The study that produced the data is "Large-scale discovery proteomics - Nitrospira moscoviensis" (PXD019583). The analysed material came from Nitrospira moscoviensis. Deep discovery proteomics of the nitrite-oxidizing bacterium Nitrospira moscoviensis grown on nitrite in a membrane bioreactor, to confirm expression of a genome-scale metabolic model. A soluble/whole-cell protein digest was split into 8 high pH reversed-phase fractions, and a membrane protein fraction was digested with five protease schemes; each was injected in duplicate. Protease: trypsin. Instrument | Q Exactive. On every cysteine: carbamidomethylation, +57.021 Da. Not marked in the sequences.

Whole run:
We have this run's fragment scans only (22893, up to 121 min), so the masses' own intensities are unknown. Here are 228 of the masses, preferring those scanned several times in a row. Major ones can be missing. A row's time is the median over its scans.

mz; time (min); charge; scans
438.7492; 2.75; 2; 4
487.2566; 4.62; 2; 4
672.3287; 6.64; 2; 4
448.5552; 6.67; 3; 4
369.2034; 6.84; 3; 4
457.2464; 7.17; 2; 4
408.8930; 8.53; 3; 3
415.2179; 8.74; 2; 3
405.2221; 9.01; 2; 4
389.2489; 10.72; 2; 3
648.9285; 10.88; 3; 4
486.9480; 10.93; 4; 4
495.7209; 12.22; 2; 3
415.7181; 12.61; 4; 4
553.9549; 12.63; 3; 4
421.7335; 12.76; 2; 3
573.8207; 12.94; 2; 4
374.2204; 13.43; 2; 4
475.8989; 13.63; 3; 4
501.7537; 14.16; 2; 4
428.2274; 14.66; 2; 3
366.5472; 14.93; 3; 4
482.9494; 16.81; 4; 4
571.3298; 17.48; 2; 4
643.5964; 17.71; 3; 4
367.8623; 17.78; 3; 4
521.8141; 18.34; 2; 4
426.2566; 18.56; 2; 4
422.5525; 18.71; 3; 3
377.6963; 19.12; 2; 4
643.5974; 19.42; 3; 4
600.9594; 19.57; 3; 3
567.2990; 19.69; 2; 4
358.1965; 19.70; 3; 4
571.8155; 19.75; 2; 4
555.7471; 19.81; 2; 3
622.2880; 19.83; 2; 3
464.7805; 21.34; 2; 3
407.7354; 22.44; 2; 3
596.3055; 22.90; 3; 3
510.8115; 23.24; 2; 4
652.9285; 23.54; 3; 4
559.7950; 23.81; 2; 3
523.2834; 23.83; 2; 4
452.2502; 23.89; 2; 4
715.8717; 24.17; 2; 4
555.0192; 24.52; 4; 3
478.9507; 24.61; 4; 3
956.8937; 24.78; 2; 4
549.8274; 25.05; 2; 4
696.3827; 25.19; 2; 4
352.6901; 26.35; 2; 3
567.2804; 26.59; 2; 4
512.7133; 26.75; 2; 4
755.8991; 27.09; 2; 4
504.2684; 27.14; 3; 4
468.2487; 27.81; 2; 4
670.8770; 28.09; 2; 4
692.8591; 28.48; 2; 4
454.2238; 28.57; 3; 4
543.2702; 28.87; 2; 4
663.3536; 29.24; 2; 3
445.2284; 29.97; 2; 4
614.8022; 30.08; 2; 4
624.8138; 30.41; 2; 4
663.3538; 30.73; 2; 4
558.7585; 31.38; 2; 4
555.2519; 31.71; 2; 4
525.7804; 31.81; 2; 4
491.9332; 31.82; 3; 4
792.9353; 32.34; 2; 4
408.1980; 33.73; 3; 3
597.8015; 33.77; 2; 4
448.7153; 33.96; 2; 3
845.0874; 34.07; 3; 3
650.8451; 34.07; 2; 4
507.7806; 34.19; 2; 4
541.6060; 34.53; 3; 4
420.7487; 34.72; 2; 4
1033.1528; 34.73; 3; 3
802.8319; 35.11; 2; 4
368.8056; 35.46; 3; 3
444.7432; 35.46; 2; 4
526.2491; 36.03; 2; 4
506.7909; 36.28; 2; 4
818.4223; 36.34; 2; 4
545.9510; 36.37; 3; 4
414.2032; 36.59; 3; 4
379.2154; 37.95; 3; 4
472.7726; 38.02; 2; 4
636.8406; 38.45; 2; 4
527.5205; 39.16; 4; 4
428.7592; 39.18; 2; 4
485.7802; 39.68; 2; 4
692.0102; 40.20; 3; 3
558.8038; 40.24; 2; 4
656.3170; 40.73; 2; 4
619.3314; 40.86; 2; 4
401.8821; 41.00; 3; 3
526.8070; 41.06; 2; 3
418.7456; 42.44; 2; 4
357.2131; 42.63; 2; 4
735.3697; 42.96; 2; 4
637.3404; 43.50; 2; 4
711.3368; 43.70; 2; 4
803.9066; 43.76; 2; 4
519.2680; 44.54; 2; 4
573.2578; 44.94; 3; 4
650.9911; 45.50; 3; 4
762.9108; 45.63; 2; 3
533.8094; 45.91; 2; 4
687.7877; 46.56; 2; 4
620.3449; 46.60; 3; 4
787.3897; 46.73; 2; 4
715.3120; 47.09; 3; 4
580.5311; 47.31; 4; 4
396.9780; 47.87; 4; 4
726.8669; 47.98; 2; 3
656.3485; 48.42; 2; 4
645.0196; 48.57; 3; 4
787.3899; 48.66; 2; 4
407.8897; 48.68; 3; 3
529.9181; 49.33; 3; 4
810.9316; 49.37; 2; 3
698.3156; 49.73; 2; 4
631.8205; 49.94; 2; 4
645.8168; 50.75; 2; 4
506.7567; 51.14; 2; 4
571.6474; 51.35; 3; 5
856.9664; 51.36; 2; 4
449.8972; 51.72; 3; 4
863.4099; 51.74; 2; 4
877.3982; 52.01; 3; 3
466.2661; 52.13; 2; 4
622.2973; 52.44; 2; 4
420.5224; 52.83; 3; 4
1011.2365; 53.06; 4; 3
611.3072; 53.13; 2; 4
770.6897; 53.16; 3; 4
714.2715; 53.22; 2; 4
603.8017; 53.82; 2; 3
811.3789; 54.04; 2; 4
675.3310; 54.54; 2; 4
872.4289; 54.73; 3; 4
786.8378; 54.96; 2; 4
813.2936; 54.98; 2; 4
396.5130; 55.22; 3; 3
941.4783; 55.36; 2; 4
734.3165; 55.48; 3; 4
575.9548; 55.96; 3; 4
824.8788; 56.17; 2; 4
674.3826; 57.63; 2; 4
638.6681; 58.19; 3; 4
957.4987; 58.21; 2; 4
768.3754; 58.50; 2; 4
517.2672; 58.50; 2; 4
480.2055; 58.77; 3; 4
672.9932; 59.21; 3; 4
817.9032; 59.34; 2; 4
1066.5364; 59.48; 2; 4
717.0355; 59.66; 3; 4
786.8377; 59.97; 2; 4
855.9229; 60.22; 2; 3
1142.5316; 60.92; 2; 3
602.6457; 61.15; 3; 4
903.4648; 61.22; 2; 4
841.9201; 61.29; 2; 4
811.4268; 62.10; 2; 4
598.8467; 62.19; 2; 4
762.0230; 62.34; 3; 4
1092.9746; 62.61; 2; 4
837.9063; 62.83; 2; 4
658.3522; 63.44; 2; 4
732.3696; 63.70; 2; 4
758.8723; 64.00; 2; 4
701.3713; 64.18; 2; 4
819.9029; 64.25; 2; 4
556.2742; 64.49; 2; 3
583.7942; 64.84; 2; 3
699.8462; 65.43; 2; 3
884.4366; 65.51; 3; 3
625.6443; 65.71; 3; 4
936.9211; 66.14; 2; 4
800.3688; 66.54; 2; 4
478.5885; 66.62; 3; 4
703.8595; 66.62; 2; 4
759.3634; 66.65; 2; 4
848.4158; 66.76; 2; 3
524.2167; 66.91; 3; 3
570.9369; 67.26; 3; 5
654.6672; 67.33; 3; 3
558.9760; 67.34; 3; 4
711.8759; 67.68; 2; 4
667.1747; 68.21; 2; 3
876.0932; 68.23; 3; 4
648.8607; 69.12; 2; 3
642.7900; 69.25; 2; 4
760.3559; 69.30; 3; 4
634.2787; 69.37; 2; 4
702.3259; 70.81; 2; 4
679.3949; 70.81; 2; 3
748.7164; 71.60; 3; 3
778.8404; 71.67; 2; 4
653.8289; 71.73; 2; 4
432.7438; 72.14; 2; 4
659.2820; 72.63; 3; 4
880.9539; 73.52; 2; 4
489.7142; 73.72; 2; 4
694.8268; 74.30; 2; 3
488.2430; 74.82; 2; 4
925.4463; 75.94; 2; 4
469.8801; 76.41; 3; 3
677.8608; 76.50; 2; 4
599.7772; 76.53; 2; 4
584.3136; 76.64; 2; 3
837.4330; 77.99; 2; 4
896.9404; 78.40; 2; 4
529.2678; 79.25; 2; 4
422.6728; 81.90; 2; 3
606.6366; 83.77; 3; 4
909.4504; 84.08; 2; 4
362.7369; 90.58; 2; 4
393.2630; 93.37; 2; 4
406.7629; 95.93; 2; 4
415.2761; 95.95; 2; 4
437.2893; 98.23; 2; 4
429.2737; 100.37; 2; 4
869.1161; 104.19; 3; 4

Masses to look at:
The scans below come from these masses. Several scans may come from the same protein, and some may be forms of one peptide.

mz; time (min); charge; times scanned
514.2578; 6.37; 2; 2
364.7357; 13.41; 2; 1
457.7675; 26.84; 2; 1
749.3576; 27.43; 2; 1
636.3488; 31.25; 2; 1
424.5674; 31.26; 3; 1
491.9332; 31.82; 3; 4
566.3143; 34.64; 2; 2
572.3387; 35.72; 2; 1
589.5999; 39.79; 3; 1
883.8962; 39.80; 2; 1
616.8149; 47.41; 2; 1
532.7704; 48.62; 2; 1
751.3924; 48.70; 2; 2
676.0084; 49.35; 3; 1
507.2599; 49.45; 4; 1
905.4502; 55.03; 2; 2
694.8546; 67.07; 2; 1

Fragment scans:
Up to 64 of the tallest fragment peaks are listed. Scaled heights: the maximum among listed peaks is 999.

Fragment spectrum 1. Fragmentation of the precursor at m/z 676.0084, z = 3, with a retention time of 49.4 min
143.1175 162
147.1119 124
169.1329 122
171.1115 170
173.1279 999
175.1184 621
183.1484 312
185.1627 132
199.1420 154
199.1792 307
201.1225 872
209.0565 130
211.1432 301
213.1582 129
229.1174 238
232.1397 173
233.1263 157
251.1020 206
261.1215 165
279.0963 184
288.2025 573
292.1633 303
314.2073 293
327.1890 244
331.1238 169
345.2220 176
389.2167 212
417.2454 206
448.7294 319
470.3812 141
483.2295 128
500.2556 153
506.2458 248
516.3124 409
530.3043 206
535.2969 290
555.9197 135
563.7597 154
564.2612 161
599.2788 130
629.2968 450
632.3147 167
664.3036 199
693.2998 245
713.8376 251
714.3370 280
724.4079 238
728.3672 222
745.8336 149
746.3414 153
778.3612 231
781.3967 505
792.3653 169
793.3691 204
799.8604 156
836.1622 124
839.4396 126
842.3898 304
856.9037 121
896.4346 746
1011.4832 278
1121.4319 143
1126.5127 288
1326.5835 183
Explained peaks: 175.1184 -> y(1) | 288.2025 -> y(2) | 417.2454 -> y(3) | 516.3124 -> y(4) | 327.1890 -> y(5)++ | 724.4079 -> y(6) | 839.4396 -> y(7) | 448.7294 -> y(8)++ | 1011.4832 -> y(9) | 506.2458 -> y(9)++ | 1126.5127 -> y(10) | 563.7597 -> y(10)++ | 599.2788 -> y(11)++ | 1326.5835 -> y(12) | 211.1432 -> b(2) | 183.1484 -> a(2) | 389.2167 -> int. PYK | 564.2612 -> y(10)++ 13C
Proposed peptide: LPYKVVEADN[+0.9840]GDAHVELR (confident, 98%)
Source protein: Chaperone protein DnaK (dnaK, A0A0K2GDF1)

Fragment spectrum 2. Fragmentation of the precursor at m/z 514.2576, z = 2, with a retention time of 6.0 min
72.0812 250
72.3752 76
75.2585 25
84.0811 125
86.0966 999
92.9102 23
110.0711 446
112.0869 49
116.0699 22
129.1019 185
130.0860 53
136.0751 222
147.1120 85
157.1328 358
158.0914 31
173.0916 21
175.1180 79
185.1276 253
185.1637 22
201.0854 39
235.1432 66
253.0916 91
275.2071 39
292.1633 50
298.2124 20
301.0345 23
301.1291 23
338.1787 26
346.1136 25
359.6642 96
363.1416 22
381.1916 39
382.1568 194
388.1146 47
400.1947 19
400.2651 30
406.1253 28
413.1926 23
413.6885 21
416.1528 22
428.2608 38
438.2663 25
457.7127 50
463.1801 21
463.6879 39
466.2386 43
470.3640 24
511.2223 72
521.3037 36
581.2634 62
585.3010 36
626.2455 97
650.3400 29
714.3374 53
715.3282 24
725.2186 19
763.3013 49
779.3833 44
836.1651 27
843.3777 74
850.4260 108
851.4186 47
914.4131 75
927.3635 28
Explained peaks: 147.1120 -> y(1) | 275.2071 -> y(2) | 438.2663 -> y(3) | 585.3010 -> y(4) | 714.3374 -> y(5) | 843.3777 -> y(6) | 914.4131 -> y(7) | 457.7127 -> y(7)++ | 185.1276 -> b(2) | 129.1019 -> y(1)-H2O | 130.0860 -> y(1)-NH3 | 521.3037 -> y(4)-CH4SO | 650.3400 -> y(5)-CH4SO | 779.3833 -> y(6)-CH4SO | 413.1926 -> y(6)-H2O++ | 413.6885 -> y(6)-NH3++ | 850.4260 -> y(7)-CH4SO | 157.1328 -> a(2) | 173.0916 -> int. AE-CO | 201.0854 -> int. AE | 292.1633 -> int. YK | 388.1146 -> int. EEM[+15.9949]-H2O | 406.1253 -> int. EEM[+15.9949] | 84.0811 -> imm K-NH3 | 86.0966 -> imm L/I | 136.0751 -> imm Y
Proposed peptide: LAEEM[+15.9949]YKK (confident, 99%)
Source protein: Chaperone protein DnaK (dnaK, A0A0K2GDF1)

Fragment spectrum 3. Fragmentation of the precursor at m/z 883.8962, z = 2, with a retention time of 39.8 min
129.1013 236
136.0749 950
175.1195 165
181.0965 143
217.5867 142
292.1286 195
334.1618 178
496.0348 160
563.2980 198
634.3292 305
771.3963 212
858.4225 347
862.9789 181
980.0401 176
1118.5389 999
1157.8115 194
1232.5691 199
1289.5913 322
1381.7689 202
Explained peaks: 175.1195 -> y(1) | 563.2980 -> y(5) | 634.3292 -> y(6) | 771.3963 -> y(7) | 858.4225 -> y(8) | 1118.5389 -> y(10) | 1232.5691 -> y(11) | 1289.5913 -> y(12) | 292.1286 -> int. YQ | 136.0749 -> imm Y
Proposed peptide: DAYQGNPYSHASVMAR (confident, 99%)
Source protein: Agmatinase 1 (speB, A0A0K2GIH9)

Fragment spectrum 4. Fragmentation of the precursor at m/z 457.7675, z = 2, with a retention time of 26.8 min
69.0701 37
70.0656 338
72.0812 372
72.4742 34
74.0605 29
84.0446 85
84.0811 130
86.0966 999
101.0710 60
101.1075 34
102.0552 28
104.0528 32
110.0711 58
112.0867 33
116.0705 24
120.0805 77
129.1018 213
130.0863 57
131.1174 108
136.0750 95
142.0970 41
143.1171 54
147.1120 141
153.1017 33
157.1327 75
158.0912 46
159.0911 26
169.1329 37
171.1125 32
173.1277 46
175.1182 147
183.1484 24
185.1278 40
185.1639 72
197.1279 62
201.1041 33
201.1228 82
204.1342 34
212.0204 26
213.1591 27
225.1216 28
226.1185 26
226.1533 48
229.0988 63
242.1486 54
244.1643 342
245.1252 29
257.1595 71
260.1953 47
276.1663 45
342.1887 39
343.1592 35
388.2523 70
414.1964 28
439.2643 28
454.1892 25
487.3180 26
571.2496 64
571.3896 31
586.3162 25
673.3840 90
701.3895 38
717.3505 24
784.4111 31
Explained peaks: 147.1120 -> y(1) | 260.1953 -> y(2) | 388.2523 -> y(4) | 487.3180 -> y(5) | 244.1643 -> y(5)++ | 673.3840 -> y(7) | 242.1486 -> b(2) | 129.1018 -> y(1)-H2O | 130.0863 -> y(1)-NH3 | 784.4111 -> y(8)-NH3 | 225.1216 -> b(2)-NH3 | 143.1171 -> int. AV-CO | 157.1327 -> int. AL-CO | 171.1125 -> int. AV | 185.1278 -> int. AL | 343.1592 -> int. DAVG | 414.1964 -> int. QDAV | 72.0812 -> imm V | 84.0446 -> imm Q-NH3 | 84.0811 -> imm K-NH3 | 86.0966 -> imm L/I | 101.0710 -> imm Q | 101.1075 -> imm K
Proposed peptide: IQDAVGALK (confident, 98%)
Source protein: Chaperone protein DnaK (dnaK, A0A0K2GDF1)

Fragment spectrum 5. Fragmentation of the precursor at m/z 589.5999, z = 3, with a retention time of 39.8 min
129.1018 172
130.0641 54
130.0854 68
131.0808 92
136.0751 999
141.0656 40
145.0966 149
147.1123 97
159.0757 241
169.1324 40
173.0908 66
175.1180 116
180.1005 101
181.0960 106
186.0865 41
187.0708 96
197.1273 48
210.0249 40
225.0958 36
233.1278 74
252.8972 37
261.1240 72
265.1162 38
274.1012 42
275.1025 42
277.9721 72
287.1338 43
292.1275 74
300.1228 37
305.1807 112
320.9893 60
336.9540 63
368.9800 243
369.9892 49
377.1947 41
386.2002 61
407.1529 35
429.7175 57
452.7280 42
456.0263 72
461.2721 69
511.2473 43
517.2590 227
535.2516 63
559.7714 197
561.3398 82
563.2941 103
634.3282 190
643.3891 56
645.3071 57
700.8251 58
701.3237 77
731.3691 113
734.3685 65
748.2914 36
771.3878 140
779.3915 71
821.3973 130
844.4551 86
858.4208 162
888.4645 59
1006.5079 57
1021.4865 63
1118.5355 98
Same neutral mass as scan 3, in a different charge state and at about the same time. Recurring here: scan 3's y(1), y(5), y(6), y(7), y(8) and y(10).
Explained peaks: 175.1180 -> y(1) | 377.1947 -> y(3) | 563.2941 -> y(5) | 634.3282 -> y(6) | 771.3878 -> y(7) | 386.2002 -> y(7)++ | 858.4208 -> y(8) | 429.7175 -> y(8)++ | 1021.4865 -> y(9) | 511.2473 -> y(9)++ | 1118.5355 -> y(10) | 559.7714 -> y(10)++ | 645.3071 -> y(12)++ | 187.0708 -> b(2) | 700.8251 -> y(13)-NH3++ | 159.0757 -> a(2) | 186.0865 -> int. QG | 225.0958 -> int. SH | 233.1278 -> int. PY-CO | 261.1240 -> int. PY | 292.1275 -> int. YQ | 136.0751 -> imm Y | 701.3237 -> y(13)-NH3++ 13C
Proposed peptide: DAYQGNPYSHASVMAR (confident, 99%)
Source protein: Agmatinase 1 (speB, A0A0K2GIH9)
Apparently also in the isolation window: TAGGIYVPDSAK, 2+, precursor 589.80. Ions: 147.1123 -> y(1) | 173.0908 -> b(2) | 287.1338 -> b(4) | 305.1807 -> y(3) | 517.2590 -> y(5) | 779.3915 -> y(7)

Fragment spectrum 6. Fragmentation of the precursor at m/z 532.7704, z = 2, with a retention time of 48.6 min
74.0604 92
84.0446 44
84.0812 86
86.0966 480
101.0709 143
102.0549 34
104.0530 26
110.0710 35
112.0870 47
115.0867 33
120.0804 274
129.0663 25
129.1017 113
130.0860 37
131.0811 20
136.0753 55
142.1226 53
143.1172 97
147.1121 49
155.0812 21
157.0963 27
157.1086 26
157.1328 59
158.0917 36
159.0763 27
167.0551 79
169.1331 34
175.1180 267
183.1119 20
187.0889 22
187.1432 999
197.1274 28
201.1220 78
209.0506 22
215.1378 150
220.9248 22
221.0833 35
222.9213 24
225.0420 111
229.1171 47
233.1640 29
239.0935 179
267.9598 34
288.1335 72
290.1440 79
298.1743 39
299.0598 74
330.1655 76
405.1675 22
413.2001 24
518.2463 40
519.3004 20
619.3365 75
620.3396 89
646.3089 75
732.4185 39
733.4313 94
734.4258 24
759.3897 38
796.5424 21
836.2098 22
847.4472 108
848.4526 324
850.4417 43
Explained peaks: 175.1180 -> y(1) | 290.1440 -> y(2) | 405.1675 -> y(3) | 518.2463 -> y(4) | 646.3089 -> y(5) | 759.3897 -> y(6) | 159.0763 -> b(2) | 157.1086 -> y(1)-H2O | 158.0917 -> y(1)-NH3 | 288.1335 -> b(3)-H2O | 131.0811 -> a(2) | 74.0604 -> imm T | 84.0446 -> imm Q-NH3 | 86.0966 -> imm L/I | 101.0709 -> imm Q | 112.0870 -> imm R-NH3 | 120.0804 -> imm F
Proposed peptide: GTFLQIDDR (confident, 99%)
Source protein: Protein argonaute (NITMOv2_3729, A0A0K2GGQ5)

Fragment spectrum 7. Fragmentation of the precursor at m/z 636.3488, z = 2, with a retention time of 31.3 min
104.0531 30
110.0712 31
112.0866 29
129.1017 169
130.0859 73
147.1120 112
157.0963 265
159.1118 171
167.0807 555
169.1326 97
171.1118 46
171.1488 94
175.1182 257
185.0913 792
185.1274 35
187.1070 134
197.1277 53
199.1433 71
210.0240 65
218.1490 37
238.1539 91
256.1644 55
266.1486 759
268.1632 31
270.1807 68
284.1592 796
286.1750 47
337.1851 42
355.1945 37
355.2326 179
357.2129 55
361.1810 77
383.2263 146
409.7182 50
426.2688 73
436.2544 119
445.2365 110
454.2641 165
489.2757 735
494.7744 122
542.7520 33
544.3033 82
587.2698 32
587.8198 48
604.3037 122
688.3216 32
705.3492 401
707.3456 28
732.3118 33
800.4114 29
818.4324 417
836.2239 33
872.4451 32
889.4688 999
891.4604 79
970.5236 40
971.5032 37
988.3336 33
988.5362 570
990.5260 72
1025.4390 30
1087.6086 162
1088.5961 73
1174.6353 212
Explained peaks: 175.1182 -> y(1) | 361.1810 -> y(3) | 489.2757 -> y(4) | 604.3037 -> y(5) | 705.3492 -> y(6) | 818.4324 -> y(7) | 409.7182 -> y(7)++ | 889.4688 -> y(8) | 445.2365 -> y(8)++ | 988.5362 -> y(9) | 494.7744 -> y(9)++ | 1087.6086 -> y(10) | 544.3033 -> y(10)++ | 1174.6353 -> y(11) | 587.8198 -> y(11)++ | 185.0913 -> b(2) | 284.1592 -> b(3) | 383.2263 -> b(4) | 454.2641 -> b(5) | 587.2698 -> y(5)-NH3 | 688.3216 -> y(6)-NH3 | 872.4451 -> y(8)-NH3 | 970.5236 -> y(9)-H2O | 971.5032 -> y(9)-NH3 | 167.0807 -> b(2)-H2O | 266.1486 -> b(3)-H2O | 436.2544 -> b(5)-H2O | 157.0963 -> a(2) | 256.1644 -> a(3) | 355.2326 -> a(4) | 426.2688 -> a(5) | 159.1118 -> int. SV-CO | 171.1118 -> int. VA | 171.1488 -> int. VV-CO | 185.1274 -> int. AI | 187.1070 -> int. SV | 199.1433 -> int. VV | 268.1632 -> int. SVV-H2O | 270.1807 -> int. VVA | 286.1750 -> int. SVV | 357.2129 -> int. SVVA | 112.0866 -> imm R-NH3
Proposed peptide: PSVVAITDKGER (confident, 99%)
Source protein: Chaperone protein DnaK (dnaK, A0A0K2GDF1)

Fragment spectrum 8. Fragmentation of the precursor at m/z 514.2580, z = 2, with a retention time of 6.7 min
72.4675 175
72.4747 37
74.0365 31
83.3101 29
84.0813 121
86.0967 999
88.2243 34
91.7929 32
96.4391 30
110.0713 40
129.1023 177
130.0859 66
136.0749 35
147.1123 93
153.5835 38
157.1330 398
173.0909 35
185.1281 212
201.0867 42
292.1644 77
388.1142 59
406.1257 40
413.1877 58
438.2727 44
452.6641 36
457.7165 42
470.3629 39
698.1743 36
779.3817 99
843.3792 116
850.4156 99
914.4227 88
The same precursor as scan 2. Shared peaks include scan 2's b(2), y(1), y(3), y(6), y(7) and y(7)++.
Explained peaks: 147.1123 -> y(1) | 438.2727 -> y(3) | 843.3792 -> y(6) | 914.4227 -> y(7) | 457.7165 -> y(7)++ | 185.1281 -> b(2) | 129.1023 -> y(1)-H2O | 130.0859 -> y(1)-NH3 | 413.1877 -> y(6)-H2O++ | 157.1330 -> a(2) | 173.0909 -> int. AE-CO | 201.0867 -> int. AE | 292.1644 -> int. YK | 388.1142 -> int. EEM[+15.9949]-H2O | 406.1257 -> int. EEM[+15.9949] | 84.0813 -> imm K-NH3 | 86.0967 -> imm L/I | 136.0749 -> imm Y
Proposed peptide: LAEEM[+15.9949]YKK (confident, 99%)
Source protein: Chaperone protein DnaK (dnaK, A0A0K2GDF1)

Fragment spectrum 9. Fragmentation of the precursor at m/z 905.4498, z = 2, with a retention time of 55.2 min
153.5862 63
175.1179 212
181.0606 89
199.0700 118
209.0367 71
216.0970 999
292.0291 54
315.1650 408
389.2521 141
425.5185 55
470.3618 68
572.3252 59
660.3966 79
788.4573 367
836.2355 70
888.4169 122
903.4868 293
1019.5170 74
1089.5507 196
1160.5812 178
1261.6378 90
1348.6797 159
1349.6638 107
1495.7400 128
Explained peaks: 175.1179 -> y(1) | 389.2521 -> y(3) | 660.3966 -> y(6) | 788.4573 -> y(7) | 903.4868 -> y(8) | 1089.5507 -> y(10) | 1160.5812 -> y(11) | 1261.6378 -> y(12) | 1348.6797 -> y(13) | 1495.7400 -> y(14) | 216.0970 -> b(2) | 315.1650 -> b(3) | 199.0700 -> b(2)-NH3
Proposed peptide: SQVFSTAADN[+0.9840]QTAVTIR (confident, 98%)
Source protein: Chaperone protein DnaK (dnaK, A0A0K2GDF1)

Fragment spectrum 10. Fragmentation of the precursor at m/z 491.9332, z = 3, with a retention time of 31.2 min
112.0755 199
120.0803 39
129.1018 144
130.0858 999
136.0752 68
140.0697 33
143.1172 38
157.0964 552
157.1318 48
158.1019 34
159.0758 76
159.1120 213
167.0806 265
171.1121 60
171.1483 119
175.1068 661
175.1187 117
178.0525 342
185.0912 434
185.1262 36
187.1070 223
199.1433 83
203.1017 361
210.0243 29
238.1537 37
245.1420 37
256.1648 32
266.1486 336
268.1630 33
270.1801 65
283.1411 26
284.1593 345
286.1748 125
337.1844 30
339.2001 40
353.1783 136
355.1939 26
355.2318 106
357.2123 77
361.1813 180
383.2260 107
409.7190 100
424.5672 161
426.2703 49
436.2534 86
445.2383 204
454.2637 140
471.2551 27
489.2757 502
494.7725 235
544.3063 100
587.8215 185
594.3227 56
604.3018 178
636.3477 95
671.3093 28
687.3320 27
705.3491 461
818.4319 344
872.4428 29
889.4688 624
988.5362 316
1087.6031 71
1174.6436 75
Against scan 7, the neutral mass is about 202.09 Da heavier. The peaks in common include scan 7's y(8), y(8)++, y(9), y(9)++, y(10), y(10)++, y(11) and y(11)++.
Explained peaks: 175.1187 -> y(1) | 361.1813 -> y(3) | 489.2757 -> y(4) | 245.1420 -> y(4)++ | 604.3018 -> y(5) | 705.3491 -> y(6) | 353.1783 -> y(6)++ | 818.4319 -> y(7) | 409.7190 -> y(7)++ | 889.4688 -> y(8) | 445.2383 -> y(8)++ | 988.5362 -> y(9) | 494.7725 -> y(9)++ | 1087.6031 -> y(10) | 544.3063 -> y(10)++ | 1174.6436 -> y(11) | 587.8215 -> y(11)++ | 636.3477 -> y(12)++ | 424.5672 -> y(12)+++ | 203.1017 -> b(2) | 687.3320 -> y(6)-H2O | 872.4428 -> y(8)-NH3 | 185.0912 -> b(2)-H2O | 175.1068 -> a(2) | 143.1172 -> int. VA-CO | 157.1318 -> int. AI-CO | 159.1120 -> int. SV-CO | 171.1121 -> int. VA | 171.1483 -> int. VV-CO | 185.1262 -> int. AI | 187.1070 -> int. SV | 199.1433 -> int. VV | 266.1486 -> int. PSV-H2O | 268.1630 -> int. SVV-H2O | 270.1801 -> int. VVA | 284.1593 -> int. PSV | 286.1748 -> int. SVV | 357.2123 -> int. SVVA | 383.2260 -> int. PSVV | 454.2637 -> int. PSVVA
Proposed peptide: TTPSVVAITDKGER (confident, 99%)
Source protein: Chaperone protein DnaK (dnaK, A0A0K2GDF1)

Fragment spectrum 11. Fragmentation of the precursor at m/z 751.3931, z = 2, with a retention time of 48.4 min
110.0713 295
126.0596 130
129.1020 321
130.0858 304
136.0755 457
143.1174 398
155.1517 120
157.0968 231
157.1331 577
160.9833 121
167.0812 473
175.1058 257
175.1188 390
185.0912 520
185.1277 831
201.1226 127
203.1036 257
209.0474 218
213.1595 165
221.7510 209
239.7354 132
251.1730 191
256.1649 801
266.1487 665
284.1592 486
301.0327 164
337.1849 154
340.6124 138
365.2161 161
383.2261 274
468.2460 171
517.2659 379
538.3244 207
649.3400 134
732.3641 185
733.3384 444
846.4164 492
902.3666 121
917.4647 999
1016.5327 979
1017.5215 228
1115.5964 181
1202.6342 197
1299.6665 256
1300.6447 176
Relative to scan 10, this peptide measures about 27.99 Da heavier. The peaks in common include scan 10's b(2) and y(1). Shifted by that mass: scan 10's y(4) to 517.2659, y(6) to 733.3384, y(7) to 846.4164, y(8) to 917.4647, y(9) to 1016.5327.
Explained peaks: 175.1188 -> y(1) | 517.2659 -> y(4) | 733.3384 -> y(6) | 846.4164 -> y(7) | 917.4647 -> y(8) | 1016.5327 -> y(9) | 1115.5964 -> y(10) | 1202.6342 -> y(11) | 1299.6665 -> y(12) | 203.1036 -> b(2) | 185.0912 -> b(2)-H2O | 468.2460 -> b(5)-H2O | 175.1058 -> a(2) | 266.1487 -> int. PSV-H2O | 284.1592 -> int. PSV | 383.2261 -> int. PSVV
Proposed peptide: TTPSVVAITDK[+27.9949]GER (fairly confident, 85%)
Source protein: Chaperone protein DnaK (dnaK, A0A0K2GDF1)

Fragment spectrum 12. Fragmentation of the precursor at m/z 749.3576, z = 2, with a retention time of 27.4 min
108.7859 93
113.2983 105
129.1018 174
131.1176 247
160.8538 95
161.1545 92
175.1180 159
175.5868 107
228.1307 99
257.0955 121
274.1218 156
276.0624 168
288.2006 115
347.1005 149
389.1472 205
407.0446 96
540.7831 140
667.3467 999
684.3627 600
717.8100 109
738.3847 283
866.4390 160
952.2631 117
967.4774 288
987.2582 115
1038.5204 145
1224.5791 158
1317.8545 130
Explained peaks: 175.1180 -> y(1) | 667.3467 -> y(7) | 738.3847 -> y(8) | 866.4390 -> y(9) | 967.4774 -> y(10) | 1038.5204 -> y(11) | 1224.5791 -> y(13) | 274.1218 -> b(2) | 389.1472 -> b(3) | 276.0624 -> int. CD | 347.1005 -> int. CDA
Proposed peptide: LCDAATQAPPGPSGR (confident, 99%)
Source protein: DNA polymerase III subunit delta (holA, A0A0K2GJ29)

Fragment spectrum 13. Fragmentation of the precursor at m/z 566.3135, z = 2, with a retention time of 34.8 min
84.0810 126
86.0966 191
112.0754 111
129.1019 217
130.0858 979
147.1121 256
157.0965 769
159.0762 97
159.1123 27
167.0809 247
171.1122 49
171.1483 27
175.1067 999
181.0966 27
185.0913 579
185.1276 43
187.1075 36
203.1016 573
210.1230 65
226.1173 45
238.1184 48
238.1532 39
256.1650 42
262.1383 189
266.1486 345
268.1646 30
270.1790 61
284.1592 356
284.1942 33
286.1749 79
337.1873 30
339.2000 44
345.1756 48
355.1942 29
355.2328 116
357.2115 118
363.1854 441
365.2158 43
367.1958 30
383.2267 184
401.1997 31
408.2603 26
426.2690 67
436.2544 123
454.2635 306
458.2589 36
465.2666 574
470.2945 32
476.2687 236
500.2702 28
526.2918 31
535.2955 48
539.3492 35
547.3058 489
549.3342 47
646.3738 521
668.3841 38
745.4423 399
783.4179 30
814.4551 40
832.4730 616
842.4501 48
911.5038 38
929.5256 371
Compared with scan 10, the neutral mass is about 342.17 Da lighter. Recurring here: scan 10's b(2). Moved by the same mass: scan 10's y(4) to 147.1121 (y(1) here), y(5) to 262.1383 (y(2) here), y(6) to 363.1854 (y(3) here), y(7) to 476.2687 (y(4) here), y(8) to 547.3058 (y(5) here).
Explained peaks: 147.1121 -> y(1) | 262.1383 -> y(2) | 363.1854 -> y(3) | 476.2687 -> y(4) | 547.3058 -> y(5) | 646.3738 -> y(6) | 745.4423 -> y(7) | 832.4730 -> y(8) | 929.5256 -> y(9) | 465.2666 -> y(9)++ | 203.1016 -> b(2) | 129.1019 -> y(1)-H2O | 130.0858 -> y(1)-NH3 | 345.1756 -> y(3)-H2O | 458.2589 -> y(4)-H2O | 814.4551 -> y(8)-H2O | 185.0913 -> b(2)-H2O | 175.1067 -> a(2) | 159.1123 -> int. SV-CO | 171.1122 -> int. VA | 185.1276 -> int. AI | 187.1075 -> int. SV | 266.1486 -> int. PSV-H2O | 268.1646 -> int. SVV-H2O | 270.1790 -> int. VVA | 284.1592 -> int. PSV | 284.1942 -> int. VAI | 286.1749 -> int. SVV | 357.2115 -> int. SVVA | 383.2267 -> int. PSVV | 401.1997 -> int. AITD | 454.2635 -> int. PSVVA | 84.0810 -> imm K-NH3 | 86.0966 -> imm L/I
Proposed peptide: TTPSVVAITDK (confident, 99%)
Source protein: Chaperone protein DnaK (dnaK, A0A0K2GDF1)

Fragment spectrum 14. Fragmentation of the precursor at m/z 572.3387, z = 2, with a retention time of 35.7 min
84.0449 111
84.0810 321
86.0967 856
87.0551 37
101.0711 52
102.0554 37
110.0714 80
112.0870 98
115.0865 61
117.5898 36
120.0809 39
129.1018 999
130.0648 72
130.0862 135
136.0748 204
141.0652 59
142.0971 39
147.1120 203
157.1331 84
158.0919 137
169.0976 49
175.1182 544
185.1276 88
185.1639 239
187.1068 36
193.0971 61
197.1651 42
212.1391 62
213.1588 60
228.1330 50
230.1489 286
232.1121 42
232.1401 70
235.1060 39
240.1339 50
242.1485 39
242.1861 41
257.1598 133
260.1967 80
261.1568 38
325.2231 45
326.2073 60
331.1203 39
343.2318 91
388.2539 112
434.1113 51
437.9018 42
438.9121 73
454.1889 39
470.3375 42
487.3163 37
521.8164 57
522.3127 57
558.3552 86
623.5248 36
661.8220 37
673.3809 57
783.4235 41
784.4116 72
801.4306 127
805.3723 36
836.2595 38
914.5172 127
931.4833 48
Compared with scan 4, this peptide measures about 229.14 Da heavier. Shared peaks include scan 4's y(1), y(2), y(4), y(5) and y(7).
Explained peaks: 147.1120 -> y(1) | 260.1967 -> y(2) | 388.2539 -> y(4) | 487.3163 -> y(5) | 558.3552 -> y(6) | 673.3809 -> y(7) | 801.4306 -> y(8) | 914.5172 -> y(9) | 521.8164 -> y(10)++ | 230.1489 -> b(2) | 343.2318 -> b(3) | 129.1018 -> y(1)-H2O | 130.0862 -> y(1)-NH3 | 242.1861 -> y(2)-H2O | 783.4235 -> y(8)-H2O | 784.4116 -> y(8)-NH3 | 212.1391 -> b(2)-H2O | 325.2231 -> b(3)-H2O | 326.2073 -> b(3)-NH3 | 228.1330 -> int. AVG | 242.1485 -> int. GAL | 84.0449 -> imm Q-NH3 | 84.0810 -> imm K-NH3 | 86.0967 -> imm L/I | 101.0711 -> imm Q
Proposed peptide: TKIQDAVGALK (confident, 99%)
Source protein: Chaperone protein DnaK (dnaK, A0A0K2GDF1)

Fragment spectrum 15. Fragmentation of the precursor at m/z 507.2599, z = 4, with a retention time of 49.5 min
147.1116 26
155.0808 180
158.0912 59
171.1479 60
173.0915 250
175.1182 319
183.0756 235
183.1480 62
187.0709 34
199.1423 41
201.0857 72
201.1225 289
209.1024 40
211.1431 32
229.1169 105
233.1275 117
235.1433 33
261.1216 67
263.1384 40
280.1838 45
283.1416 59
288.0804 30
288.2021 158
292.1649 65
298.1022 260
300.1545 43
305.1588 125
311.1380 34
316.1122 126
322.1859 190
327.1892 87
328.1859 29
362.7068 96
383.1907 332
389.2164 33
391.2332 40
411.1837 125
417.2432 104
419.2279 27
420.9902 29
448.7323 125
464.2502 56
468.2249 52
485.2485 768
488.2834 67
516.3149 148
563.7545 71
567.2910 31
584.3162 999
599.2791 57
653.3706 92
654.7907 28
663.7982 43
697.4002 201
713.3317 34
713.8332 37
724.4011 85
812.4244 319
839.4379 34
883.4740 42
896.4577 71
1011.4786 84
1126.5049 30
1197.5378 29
Same neutral mass as scan 1, in a different charge state and at about the same time. The peaks in common include scan 1's y(5)++, y(6), y(7), y(8)++, y(9), y(10), y(10)++ and y(11)++.
Explained peaks: 175.1182 -> y(1) | 288.2021 -> y(2) | 417.2432 -> y(3) | 516.3149 -> y(4) | 653.3706 -> y(5) | 327.1892 -> y(5)++ | 724.4011 -> y(6) | 362.7068 -> y(6)++ | 839.4379 -> y(7) | 896.4577 -> y(8) | 448.7323 -> y(8)++ | 1011.4786 -> y(9) | 1126.5049 -> y(10) | 563.7545 -> y(10)++ | 1197.5378 -> y(11) | 599.2791 -> y(11)++ | 663.7982 -> y(12)++ | 713.3317 -> y(13)++ | 211.1431 -> b(2) | 158.0912 -> y(1)-NH3 | 654.7907 -> y(12)-H2O++ | 183.1480 -> a(2) | 288.0804 -> int. DN[+0.9840]G | 298.1022 -> int. EAD-H2O | 300.1545 -> int. VEA | 316.1122 -> int. EAD | 328.1859 -> int. VVE | 389.2164 -> int. PYK | 391.2332 -> int. YKV | 488.2834 -> int. PYKV | 713.8332 -> y(13)++ 13C
Proposed peptide: LPYKVVEADN[+0.9840]GDAHVELR (confident, 99%)
Source protein: Chaperone protein DnaK (dnaK, A0A0K2GDF1)

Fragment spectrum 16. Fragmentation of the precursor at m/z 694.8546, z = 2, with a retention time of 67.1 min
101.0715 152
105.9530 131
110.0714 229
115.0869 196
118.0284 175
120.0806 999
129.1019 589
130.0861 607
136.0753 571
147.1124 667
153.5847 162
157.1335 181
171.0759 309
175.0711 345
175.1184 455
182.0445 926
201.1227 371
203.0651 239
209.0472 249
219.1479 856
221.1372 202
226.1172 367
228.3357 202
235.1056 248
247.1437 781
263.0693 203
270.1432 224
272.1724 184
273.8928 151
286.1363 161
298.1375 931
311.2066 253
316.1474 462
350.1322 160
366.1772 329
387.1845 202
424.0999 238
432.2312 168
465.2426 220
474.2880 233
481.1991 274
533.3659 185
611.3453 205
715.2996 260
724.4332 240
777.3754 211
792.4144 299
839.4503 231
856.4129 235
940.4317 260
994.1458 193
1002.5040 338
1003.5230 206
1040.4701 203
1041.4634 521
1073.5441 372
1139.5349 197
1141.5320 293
Explained peaks: 147.1124 -> y(1) | 474.2880 -> y(4) | 611.3453 -> y(5) | 724.4332 -> y(6) | 839.4503 -> y(7) | 1002.5040 -> y(8) | 1073.5441 -> y(9) | 203.0651 -> b(2) | 316.1474 -> b(3) | 387.1845 -> b(4) | 129.1019 -> y(1)-H2O | 130.0861 -> y(1)-NH3 | 298.1375 -> b(3)-H2O | 175.0711 -> a(2) | 350.1322 -> int. AYD | 465.2426 -> int. HDLV | 481.1991 -> int. DLHD | 110.0714 -> imm H | 136.0753 -> imm Y
Proposed peptide: DSIAYDLHDLVK (confident, 99%)
Source protein: Protein argonaute (NITMOv2_3729, A0A0K2GGQ5)

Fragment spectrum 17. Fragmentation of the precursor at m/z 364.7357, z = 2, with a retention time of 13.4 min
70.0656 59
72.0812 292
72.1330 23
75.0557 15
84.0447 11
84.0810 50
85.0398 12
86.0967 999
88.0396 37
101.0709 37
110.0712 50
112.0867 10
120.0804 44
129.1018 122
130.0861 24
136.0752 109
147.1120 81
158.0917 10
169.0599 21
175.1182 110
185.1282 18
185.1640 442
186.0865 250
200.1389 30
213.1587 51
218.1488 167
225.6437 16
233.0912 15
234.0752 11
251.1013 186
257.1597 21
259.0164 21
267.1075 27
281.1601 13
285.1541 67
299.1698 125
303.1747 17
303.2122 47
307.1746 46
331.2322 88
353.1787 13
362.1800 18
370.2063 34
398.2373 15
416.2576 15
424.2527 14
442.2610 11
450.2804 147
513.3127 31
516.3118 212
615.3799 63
Explained peaks: 147.1120 -> y(1) | 218.1488 -> y(2) | 331.2322 -> y(3) | 516.3118 -> y(5) | 615.3799 -> y(6) | 213.1587 -> b(2) | 398.2373 -> b(4) | 129.1018 -> y(1)-H2O | 130.0861 -> y(1)-NH3 | 200.1389 -> y(2)-H2O | 442.2610 -> y(4)-NH3 | 185.1640 -> a(2) | 158.0917 -> int. GQ-CO | 185.1282 -> int. IA | 186.0865 -> int. GQ | 285.1541 -> int. VGQ | 299.1698 -> int. GQI | 370.2063 -> int. GQIA | 72.0812 -> imm V | 84.0447 -> imm Q-NH3 | 84.0810 -> imm K-NH3 | 86.0967 -> imm L/I | 101.0709 -> imm Q
Proposed peptide: LVGQIAK (confident, 98%)
Source protein: Chaperone protein DnaK (dnaK, A0A0K2GDF1)

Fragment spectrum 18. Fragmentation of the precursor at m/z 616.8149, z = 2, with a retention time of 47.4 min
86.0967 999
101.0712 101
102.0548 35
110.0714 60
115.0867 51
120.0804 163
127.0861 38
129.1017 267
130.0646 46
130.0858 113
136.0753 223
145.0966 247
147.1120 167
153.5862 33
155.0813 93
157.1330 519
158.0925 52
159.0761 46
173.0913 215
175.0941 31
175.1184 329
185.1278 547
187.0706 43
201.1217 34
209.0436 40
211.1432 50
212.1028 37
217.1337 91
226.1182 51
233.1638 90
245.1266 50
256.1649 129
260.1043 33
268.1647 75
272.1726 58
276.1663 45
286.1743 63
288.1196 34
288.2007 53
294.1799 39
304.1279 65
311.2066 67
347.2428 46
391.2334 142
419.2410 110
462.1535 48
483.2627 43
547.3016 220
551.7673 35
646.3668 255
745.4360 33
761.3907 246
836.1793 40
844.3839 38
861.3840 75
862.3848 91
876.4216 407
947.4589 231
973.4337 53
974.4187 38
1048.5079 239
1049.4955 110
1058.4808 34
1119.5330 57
Explained peaks: 175.1184 -> y(1) | 288.2007 -> y(2) | 419.2410 -> y(3) | 547.3016 -> y(4) | 646.3668 -> y(5) | 761.3907 -> y(6) | 876.4216 -> y(7) | 947.4589 -> y(8) | 1048.5079 -> y(9) | 1119.5330 -> y(10) | 185.1278 -> b(2) | 286.1743 -> b(3) | 158.0925 -> y(1)-NH3 | 551.7673 -> y(10)-NH3++ | 268.1647 -> b(3)-H2O | 157.1330 -> a(2) | 145.0966 -> int. AT-CO | 155.0813 -> int. AT-H2O | 159.0761 -> int. AD-CO | 173.0913 -> int. AT | 187.0706 -> int. AD | 260.1043 -> int. QM | 288.1196 -> int. TAD | 86.0967 -> imm L/I | 101.0712 -> imm Q
Proposed peptide: LATADDVQMLR (confident, 99%)
Source protein: DNA polymerase III subunit delta (holA, A0A0K2GJ29)

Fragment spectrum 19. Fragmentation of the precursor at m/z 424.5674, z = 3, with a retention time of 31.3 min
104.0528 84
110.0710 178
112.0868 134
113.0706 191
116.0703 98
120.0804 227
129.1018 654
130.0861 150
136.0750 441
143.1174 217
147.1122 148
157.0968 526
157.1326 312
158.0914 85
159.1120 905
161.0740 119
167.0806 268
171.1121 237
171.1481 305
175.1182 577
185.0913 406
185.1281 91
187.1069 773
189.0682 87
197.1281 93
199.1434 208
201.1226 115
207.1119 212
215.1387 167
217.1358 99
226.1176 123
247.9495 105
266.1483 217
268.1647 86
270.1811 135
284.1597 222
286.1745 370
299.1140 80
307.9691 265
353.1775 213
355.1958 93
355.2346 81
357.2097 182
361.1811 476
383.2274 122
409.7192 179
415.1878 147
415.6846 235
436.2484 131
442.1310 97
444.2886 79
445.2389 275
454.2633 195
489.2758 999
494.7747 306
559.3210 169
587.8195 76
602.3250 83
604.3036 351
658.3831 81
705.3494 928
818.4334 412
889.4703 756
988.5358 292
Same neutral mass as scan 7, at another charge and at about the same time. The peaks in common include that scan's y(6), y(7), y(7)++, y(8), y(8)++, y(9), y(9)++ and y(11)++.
Explained peaks: 175.1182 -> y(1) | 361.1811 -> y(3) | 489.2758 -> y(4) | 604.3036 -> y(5) | 705.3494 -> y(6) | 353.1775 -> y(6)++ | 818.4334 -> y(7) | 409.7192 -> y(7)++ | 889.4703 -> y(8) | 445.2389 -> y(8)++ | 988.5358 -> y(9) | 494.7747 -> y(9)++ | 587.8195 -> y(11)++ | 185.0913 -> b(2) | 284.1597 -> b(3) | 383.2274 -> b(4) | 454.2633 -> b(5) | 158.0914 -> y(1)-NH3 | 167.0806 -> b(2)-H2O | 266.1483 -> b(3)-H2O | 157.0968 -> a(2) | 355.2346 -> a(4) | 143.1174 -> int. VA-CO | 157.1326 -> int. AI-CO | 159.1120 -> int. SV-CO | 171.1121 -> int. VA | 171.1481 -> int. VV-CO | 185.1281 -> int. AI | 187.1069 -> int. SV | 197.1281 -> int. IT-H2O | 199.1434 -> int. VV | 215.1387 -> int. IT | 268.1647 -> int. SVV-H2O | 270.1811 -> int. VVA | 286.1745 -> int. SVV | 357.2097 -> int. SVVA | 112.0868 -> imm R-NH3
Proposed peptide: PSVVAITDKGER (confident, 99%)
Source protein: Chaperone protein DnaK (dnaK, A0A0K2GDF1)

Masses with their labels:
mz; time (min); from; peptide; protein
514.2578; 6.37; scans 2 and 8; LAEEM[+15.9949]YKK; dnaK
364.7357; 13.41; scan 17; LVGQIAK; dnaK
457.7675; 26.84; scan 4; IQDAVGALK; dnaK
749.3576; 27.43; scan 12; LCDAATQAPPGPSGR; holA
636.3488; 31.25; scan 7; PSVVAITDKGER; dnaK
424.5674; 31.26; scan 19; PSVVAITDKGER; dnaK
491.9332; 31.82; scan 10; TTPSVVAITDKGER; dnaK
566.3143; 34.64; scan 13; TTPSVVAITDK; dnaK
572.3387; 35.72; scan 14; TKIQDAVGALK; dnaK
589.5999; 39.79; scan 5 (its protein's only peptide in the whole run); DAYQGNPYSHASVMAR; speB (rests on one peptide)
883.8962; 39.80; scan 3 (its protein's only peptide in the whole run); DAYQGNPYSHASVMAR; speB (rests on one peptide)
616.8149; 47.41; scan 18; LATADDVQMLR; holA
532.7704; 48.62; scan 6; GTFLQIDDR; Protein argonaute (A0A0K2GGQ5)
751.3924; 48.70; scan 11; TTPSVVAITDK[+27.9949]GER; dnaK
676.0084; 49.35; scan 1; LPYKVVEADN[+0.9840]GDAHVELR; dnaK
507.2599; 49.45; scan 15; LPYKVVEADN[+0.9840]GDAHVELR; dnaK
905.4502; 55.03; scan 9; SQVFSTAADN[+0.9840]QTAVTIR; dnaK
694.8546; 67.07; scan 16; DSIAYDLHDLVK; Protein argonaute (A0A0K2GGQ5)

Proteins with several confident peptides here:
- Scans 1, 2, 4, 7, 8, 9, 10, 11, 13, 14, 15, 17 and 19: 9 peptides of Chaperone protein DnaK (dnaK, A0A0K2GDF1). These scans cover residues 35-55, 89-106, 418-434, 558-568 and 593-600 of its 639 residues.
- Scans 6 and 16: 2 peptides of Protein argonaute (NITMOv2_3729, A0A0K2GGQ5). These scans cover residues 175-186 and 381-389 of its 480 residues.
- Scans 12 and 18: 2 peptides of DNA polymerase III subunit delta (holA, A0A0K2GJ29). These scans cover residues 196-206 and 329-343 of its 370 residues.